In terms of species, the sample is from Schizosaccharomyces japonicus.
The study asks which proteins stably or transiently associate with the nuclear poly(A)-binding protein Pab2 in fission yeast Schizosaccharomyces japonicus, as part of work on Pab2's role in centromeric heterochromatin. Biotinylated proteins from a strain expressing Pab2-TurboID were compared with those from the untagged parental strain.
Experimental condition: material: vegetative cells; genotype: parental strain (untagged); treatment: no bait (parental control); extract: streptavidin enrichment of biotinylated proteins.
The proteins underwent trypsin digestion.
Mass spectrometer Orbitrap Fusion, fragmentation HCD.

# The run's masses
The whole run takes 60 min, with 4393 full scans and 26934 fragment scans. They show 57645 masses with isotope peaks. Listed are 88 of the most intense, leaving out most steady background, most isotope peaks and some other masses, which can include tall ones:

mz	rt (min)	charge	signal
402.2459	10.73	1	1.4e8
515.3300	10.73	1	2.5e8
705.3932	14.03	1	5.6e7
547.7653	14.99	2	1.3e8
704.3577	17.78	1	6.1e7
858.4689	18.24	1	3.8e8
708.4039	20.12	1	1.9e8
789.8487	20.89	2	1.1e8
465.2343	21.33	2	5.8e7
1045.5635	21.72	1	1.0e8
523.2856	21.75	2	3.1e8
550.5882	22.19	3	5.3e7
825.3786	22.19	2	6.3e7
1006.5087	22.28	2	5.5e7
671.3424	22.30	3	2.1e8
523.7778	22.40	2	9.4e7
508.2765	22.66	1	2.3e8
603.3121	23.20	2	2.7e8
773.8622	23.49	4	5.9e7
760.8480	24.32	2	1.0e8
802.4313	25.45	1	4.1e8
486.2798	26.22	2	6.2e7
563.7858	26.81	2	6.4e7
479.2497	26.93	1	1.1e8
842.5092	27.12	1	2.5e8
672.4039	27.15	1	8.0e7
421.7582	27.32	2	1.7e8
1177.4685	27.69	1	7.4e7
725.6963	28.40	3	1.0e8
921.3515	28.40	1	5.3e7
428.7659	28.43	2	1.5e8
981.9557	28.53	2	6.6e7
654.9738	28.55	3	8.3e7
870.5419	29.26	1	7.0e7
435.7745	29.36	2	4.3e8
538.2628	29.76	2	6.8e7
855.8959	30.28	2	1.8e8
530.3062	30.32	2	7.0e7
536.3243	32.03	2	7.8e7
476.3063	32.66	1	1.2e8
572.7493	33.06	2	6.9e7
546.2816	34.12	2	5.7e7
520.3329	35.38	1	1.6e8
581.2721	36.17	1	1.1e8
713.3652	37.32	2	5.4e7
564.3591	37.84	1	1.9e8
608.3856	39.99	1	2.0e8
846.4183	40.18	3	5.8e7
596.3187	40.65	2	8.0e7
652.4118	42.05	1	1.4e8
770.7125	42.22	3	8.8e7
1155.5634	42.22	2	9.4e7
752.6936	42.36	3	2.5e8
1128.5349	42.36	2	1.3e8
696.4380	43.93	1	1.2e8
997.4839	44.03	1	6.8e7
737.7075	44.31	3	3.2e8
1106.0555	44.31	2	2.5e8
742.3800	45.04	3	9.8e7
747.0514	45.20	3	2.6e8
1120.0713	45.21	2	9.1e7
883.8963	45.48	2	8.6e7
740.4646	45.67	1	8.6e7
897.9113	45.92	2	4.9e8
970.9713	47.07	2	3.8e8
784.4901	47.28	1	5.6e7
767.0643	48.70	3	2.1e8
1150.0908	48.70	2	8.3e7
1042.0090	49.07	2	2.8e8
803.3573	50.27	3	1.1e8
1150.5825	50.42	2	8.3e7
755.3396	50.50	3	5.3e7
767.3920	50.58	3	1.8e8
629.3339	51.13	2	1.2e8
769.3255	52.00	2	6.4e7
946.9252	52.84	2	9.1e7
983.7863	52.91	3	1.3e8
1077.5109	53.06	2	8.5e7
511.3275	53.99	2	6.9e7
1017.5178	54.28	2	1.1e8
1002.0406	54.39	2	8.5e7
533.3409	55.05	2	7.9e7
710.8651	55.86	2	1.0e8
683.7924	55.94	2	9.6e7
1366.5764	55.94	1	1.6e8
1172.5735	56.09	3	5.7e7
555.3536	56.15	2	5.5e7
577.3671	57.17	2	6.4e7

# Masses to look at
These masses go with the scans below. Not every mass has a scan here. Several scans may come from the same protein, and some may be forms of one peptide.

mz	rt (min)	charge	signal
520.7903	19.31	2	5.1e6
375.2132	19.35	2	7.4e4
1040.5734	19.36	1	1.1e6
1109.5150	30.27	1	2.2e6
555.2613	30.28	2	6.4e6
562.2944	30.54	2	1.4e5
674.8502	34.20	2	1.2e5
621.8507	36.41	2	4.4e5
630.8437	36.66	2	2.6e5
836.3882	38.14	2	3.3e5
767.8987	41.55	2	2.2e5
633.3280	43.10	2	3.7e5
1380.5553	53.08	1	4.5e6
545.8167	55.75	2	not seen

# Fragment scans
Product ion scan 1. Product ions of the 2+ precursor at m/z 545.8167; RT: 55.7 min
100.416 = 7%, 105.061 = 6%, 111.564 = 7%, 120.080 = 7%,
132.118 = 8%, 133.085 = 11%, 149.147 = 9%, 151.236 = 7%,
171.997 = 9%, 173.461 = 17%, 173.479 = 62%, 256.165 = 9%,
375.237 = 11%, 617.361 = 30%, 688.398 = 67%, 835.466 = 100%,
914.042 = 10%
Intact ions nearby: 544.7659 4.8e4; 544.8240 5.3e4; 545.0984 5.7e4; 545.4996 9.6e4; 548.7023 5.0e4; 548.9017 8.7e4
Interpretation: AAIFAELLSR [0.90]
From: RNA-binding protein Vip1 (vip1, B6K8E3)
Annotation: y7 (835.466), y6 (688.398), y5 (617.361), y3 (375.237), b3 (256.165), immonium F (120.080)

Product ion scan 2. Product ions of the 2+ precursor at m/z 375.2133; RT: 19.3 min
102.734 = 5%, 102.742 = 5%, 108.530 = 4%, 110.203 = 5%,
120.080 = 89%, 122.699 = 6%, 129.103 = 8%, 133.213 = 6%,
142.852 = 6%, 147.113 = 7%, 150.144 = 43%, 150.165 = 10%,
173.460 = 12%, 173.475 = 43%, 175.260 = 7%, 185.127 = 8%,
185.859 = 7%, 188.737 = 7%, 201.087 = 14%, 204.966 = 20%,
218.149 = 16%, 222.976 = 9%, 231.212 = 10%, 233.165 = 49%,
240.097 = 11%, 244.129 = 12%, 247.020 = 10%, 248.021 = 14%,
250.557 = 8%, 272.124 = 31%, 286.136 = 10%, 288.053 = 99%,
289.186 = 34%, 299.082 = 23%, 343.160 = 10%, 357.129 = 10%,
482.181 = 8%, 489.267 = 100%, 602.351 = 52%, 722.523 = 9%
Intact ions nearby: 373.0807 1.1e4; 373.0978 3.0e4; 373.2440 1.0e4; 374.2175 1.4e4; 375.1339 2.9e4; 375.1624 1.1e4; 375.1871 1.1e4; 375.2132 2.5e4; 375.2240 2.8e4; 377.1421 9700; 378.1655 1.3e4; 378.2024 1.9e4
Interpretation: FLAEAAK [0.80]
From: Threonine--tRNA ligase, cytoplasmic (trs1, B6K047), if the peptide is right
Annotation: y5 (489.267), immonium F (120.080), y6 (602.351), a2 (233.165), y3 (289.186), AEA internal (272.124), y2 (218.149), AE internal (201.087), AEAA internal (343.160), y1-18 (129.103), LA internal (185.127), y1 (147.113)

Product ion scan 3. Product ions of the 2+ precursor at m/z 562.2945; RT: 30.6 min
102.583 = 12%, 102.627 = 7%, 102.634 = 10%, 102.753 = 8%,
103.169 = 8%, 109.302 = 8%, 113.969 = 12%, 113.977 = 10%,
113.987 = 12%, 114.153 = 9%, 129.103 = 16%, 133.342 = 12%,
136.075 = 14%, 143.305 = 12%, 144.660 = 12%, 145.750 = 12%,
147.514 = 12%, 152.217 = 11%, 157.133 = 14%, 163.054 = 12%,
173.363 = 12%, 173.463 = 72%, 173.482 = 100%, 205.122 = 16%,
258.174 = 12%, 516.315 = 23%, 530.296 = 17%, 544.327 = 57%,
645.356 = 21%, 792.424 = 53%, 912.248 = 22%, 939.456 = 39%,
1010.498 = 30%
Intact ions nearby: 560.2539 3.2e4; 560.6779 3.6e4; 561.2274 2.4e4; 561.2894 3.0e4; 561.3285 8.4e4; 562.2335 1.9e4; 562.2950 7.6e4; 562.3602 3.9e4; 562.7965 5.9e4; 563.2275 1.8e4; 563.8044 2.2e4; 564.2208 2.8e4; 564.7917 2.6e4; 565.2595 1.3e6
Interpretation: IAM(+15.99)FEQLQK [0.99]
From: Threonine--tRNA ligase, cytoplasmic (trs1, B6K047)
Annotation: y6 (792.424), y7 (939.456), y8 (1010.498), y4 (516.315), y5 (645.356), parent-64^2 (530.296), y1-18 (129.103), a2 (157.133)

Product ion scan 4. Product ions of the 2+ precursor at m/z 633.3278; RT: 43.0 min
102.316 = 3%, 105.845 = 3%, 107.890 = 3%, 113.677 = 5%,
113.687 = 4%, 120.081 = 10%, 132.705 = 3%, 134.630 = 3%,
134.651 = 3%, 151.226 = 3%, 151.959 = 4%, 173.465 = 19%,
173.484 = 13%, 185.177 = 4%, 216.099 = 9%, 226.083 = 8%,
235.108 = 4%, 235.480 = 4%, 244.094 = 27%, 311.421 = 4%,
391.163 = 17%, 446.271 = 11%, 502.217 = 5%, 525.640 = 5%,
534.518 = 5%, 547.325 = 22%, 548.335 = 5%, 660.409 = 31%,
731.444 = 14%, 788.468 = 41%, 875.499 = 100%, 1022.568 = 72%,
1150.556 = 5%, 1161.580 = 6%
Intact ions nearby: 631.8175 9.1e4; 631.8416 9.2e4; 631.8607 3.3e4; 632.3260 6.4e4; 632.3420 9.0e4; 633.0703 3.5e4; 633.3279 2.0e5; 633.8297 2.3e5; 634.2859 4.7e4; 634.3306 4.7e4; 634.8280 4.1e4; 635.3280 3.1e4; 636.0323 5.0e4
Interpretation: NEFSGALTGLTR [0.99]
From: Threonine--tRNA ligase, cytoplasmic (trs1, B6K047)
Annotation: y9 (875.499), y10 (1022.568), y8 (788.468), y6 (660.409), b2 (244.094), y5 (547.325), b3 (391.163), y7 (731.444), y4 (446.271), immonium F (120.081), a2 (216.099), b2-18 (226.083), FS internal (235.108)

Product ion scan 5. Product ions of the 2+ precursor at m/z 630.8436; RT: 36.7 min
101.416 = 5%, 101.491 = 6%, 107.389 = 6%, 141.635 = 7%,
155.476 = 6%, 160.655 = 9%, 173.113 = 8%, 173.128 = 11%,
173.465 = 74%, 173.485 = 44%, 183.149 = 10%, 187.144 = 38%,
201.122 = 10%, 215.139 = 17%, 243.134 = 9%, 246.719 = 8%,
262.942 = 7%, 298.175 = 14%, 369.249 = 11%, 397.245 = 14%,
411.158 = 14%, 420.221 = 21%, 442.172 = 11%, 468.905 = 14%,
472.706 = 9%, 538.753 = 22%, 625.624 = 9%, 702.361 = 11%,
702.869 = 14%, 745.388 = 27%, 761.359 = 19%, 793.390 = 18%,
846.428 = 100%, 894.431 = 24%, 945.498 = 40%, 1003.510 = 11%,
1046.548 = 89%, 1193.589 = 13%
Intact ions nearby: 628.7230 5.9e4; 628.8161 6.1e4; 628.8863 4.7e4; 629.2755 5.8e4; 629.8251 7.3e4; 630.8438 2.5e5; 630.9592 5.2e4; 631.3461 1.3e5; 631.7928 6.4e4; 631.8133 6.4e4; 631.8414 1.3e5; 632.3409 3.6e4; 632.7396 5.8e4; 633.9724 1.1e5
Interpretation: TITVTLPDGSTR [0.90]
From: Threonine--tRNA ligase, cytoplasmic (trs1, B6K047)
Annotation: y8 (846.428), y10 (1046.548), y9 (945.498), a2 (187.144), y7 (745.388), y4 (420.221), b2 (215.139), b3-18 (298.175), b4-18 (397.245), TV-28 internal (173.128), TV internal (201.122)

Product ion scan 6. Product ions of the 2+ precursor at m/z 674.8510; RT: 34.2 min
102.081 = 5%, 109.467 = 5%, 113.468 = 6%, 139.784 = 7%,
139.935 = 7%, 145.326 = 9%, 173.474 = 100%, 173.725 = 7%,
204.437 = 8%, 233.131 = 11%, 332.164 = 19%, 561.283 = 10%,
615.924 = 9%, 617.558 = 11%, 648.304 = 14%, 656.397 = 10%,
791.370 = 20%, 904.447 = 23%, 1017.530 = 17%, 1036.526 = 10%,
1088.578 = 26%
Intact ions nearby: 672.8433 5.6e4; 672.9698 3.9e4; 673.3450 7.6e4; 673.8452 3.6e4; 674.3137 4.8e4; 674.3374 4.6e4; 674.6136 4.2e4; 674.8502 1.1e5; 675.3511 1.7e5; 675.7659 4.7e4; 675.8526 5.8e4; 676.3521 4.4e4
Interpretation: M(+15.99)IAILTEHYGGK [0.90]
From: Threonine--tRNA ligase, cytoplasmic (trs1, B6K047)
Annotation: y10 (1088.578), y8 (904.447), y7 (791.370), b3 (332.164), y9 (1017.530), a2 (233.131), y5 (561.283)

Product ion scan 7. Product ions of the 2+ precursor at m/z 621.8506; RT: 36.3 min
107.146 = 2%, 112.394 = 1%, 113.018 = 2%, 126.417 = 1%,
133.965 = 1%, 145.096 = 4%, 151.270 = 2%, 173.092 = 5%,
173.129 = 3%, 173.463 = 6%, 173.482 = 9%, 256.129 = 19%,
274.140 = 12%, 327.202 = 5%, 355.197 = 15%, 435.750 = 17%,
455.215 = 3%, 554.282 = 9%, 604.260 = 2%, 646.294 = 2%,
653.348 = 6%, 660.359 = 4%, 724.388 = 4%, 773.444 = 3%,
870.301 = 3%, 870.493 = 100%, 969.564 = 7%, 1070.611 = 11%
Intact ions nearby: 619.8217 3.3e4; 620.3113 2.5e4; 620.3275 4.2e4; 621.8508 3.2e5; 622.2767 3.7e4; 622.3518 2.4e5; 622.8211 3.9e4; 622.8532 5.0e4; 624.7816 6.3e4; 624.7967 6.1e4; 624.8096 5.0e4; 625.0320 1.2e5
Interpretation: TATVPLDEVVAK [0.90]
From: Threonine--tRNA ligase, cytoplasmic (trs1, B6K047)
Annotation: y8 (870.493), b3-18 (256.129), y8^2 (435.750), b4-18 (355.197), b3 (274.140), y10 (1070.611), PLDEV internal (554.282), y9 (969.564), PLDEVV internal (653.348), b2 (173.092), y6 (660.359), a2 (145.096), y7 (773.444), PLDE internal (455.215)

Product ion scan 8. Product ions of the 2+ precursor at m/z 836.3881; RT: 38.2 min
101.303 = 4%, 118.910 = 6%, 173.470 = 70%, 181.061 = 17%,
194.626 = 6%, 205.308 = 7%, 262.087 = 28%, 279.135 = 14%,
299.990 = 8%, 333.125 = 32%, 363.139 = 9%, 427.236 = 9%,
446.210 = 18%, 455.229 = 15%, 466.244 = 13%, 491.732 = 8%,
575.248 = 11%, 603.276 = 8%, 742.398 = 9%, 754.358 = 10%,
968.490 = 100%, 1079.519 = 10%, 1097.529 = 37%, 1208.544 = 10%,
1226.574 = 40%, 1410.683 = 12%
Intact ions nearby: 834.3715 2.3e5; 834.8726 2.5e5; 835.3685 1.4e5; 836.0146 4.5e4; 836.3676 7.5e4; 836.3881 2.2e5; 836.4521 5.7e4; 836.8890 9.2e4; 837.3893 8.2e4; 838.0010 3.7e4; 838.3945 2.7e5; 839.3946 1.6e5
Interpretation: NM(+15.99)ALEEPEYIQYR [0.99]
From: Threonine--tRNA ligase, cytoplasmic (trs1, B6K047)
Annotation: y7 (968.490), y9 (1226.574), y8 (1097.529), b3 (333.125), b2 (262.087), b4 (446.210), y3 (466.244), b5 (575.248), y8-18 (1079.519), y5 (742.398)

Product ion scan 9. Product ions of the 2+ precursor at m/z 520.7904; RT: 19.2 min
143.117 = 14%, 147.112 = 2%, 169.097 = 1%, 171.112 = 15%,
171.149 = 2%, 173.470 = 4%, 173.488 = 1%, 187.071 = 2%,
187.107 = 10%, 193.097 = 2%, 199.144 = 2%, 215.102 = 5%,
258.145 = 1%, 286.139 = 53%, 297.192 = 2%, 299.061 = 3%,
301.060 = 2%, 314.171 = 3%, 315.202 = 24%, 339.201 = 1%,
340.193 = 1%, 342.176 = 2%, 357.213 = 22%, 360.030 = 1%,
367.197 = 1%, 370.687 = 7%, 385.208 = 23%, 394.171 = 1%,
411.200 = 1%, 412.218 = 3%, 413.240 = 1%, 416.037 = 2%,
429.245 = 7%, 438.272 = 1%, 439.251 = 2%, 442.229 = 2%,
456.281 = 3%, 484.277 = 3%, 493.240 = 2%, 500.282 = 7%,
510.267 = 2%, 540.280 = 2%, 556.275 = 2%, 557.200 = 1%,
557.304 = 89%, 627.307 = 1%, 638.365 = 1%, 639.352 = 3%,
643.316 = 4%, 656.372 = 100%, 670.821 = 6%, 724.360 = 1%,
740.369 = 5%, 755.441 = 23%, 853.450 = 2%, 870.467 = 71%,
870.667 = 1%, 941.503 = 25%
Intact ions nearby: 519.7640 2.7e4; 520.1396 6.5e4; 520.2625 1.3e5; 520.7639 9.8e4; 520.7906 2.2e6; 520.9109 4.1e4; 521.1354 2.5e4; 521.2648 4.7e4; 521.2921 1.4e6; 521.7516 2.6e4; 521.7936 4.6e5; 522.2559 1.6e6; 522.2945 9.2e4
Interpretation: VADVVGANPAK [0.99]
From: Thioredoxin (trx1, B6K874)
Annotation: y7 (656.372), y6 (557.304), y9 (870.467), b3 (286.139), y10 (941.503), y3 (315.202), y8 (755.441), b4 (385.208), a4 (357.213), b2 (171.112), a2 (143.117), DV-28 internal (187.107), y5 (500.282), y4 (429.245), DV internal (215.102), y4-17 (412.218), b5 (484.277), a5 (456.281), DVV internal (314.171), VGAN internal (342.176), VV internal (199.144), y6-17 (540.280), VV-28 internal (171.149), y3-18 (297.192), AD internal (187.071), y1 (147.112), b4-18 (367.197), PA internal (169.097), a3 (258.145)

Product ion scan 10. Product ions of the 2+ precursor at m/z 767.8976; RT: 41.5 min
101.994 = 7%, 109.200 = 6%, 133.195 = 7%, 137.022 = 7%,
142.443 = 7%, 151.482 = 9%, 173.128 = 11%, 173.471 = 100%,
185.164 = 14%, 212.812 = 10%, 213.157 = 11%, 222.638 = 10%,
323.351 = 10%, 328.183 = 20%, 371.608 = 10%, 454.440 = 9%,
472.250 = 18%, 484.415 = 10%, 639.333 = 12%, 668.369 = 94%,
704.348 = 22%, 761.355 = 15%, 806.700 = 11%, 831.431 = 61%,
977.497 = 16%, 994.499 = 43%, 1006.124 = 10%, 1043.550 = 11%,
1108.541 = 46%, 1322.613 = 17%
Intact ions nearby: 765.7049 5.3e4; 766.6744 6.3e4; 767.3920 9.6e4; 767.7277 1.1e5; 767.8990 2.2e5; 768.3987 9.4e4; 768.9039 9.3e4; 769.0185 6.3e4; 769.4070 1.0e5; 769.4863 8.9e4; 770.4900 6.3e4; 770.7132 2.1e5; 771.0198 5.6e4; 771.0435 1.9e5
Interpretation: VIDVNYYPVPEAR [0.99]
From: Ribonucleoside-diphosphate reductase (cdc22, B6K7F6)
Annotation: y6 (668.369), y7 (831.431), y9 (1108.541), y8 (994.499), b6 (704.348), b3 (328.183), y4 (472.250), y11 (1322.613), a2 (185.164), b2 (213.157)

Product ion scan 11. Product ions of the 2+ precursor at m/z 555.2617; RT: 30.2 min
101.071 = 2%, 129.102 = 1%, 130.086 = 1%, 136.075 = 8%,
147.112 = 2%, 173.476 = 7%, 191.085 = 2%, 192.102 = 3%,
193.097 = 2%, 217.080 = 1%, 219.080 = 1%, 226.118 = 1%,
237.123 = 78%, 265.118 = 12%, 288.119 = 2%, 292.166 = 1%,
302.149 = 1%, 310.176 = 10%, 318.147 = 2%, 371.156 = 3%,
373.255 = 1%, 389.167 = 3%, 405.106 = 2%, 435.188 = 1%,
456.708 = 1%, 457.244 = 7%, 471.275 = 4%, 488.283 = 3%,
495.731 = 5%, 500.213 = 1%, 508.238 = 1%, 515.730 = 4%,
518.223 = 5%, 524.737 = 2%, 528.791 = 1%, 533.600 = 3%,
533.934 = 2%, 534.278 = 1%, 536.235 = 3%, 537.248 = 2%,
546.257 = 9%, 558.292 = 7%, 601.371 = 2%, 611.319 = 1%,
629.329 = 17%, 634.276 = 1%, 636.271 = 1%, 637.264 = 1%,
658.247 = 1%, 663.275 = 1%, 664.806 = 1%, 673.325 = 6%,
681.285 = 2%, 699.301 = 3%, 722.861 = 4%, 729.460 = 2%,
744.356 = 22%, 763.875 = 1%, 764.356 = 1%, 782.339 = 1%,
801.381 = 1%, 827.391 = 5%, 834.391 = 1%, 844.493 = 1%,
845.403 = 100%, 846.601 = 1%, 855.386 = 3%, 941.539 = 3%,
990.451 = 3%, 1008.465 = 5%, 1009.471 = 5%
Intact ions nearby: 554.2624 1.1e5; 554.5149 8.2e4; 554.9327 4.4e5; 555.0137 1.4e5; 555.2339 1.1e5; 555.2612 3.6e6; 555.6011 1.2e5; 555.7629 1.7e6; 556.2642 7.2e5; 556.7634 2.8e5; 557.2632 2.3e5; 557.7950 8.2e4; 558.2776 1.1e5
Interpretation: TYTDATFYK [0.99]
From: Thioredoxin (trx1, B6K874)
Annotation: y7 (845.403), a2 (237.123), y6 (744.356), y5 (629.329), b2 (265.118), y2 (310.176), parent-18^2 (546.257), immonium Y (136.075), y4 (558.292), y3 (457.244), y8 iso1 (1009.471), y8 (1008.465), y8-18^2 (495.731), y7-18 (827.391), TDAT internal (389.167), y8-18 (990.451), TDA internal (288.119), y1 (147.112), DATF internal (435.188), b7-18 (782.339), y1-18 (129.102), y5-18 (611.319), y1-17 (130.086), TD internal (217.080), y2-18 (292.166)
Probable co-eluting peptide: M(+15.99)AVC(+57.02)EDPDKLDVVR/3 at m/z 554.93, with b2 (219.080), b3 (318.147), y3 (373.255), y4 (488.283), y5 (601.371), y6 (729.460), y7 (844.493), y8 (941.539)

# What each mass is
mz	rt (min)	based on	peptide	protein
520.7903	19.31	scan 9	VADVVGANPAK	trx1
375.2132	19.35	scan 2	FLAEAAK (uncertain)	trs1, if the peptide is right
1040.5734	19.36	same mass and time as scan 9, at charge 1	VADVVGANPAK	trx1
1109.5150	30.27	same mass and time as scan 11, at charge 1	TYTDATFYK	trx1
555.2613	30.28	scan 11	TYTDATFYK	trx1
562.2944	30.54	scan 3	IAM(+15.99)FEQLQK	trs1
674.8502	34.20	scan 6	M(+15.99)IAILTEHYGGK	trs1
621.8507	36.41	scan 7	TATVPLDEVVAK	trs1
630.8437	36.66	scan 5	TITVTLPDGSTR	trs1
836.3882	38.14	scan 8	NM(+15.99)ALEEPEYIQYR	trs1
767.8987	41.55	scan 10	VIDVNYYPVPEAR	cdc22
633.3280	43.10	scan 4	NEFSGALTGLTR	trs1
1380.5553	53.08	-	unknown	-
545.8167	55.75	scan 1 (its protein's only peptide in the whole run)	AAIFAELLSR	vip1 (rests on one peptide)

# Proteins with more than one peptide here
- Scans 3, 4, 5, 6, 7 and 8: 6 peptides of Threonine--tRNA ligase, cytoplasmic (trs1, B6K047). These scans cover residues 10-31, 44-55, 407-418, 575-586 and 674-685 of its 699 residues. Scan 2 may belong here too.
- Scans 9 and 11: 2 peptides of Thioredoxin (trx1, B6K874). These scans cover residues 46-54 and 84-94 of its 103 residues.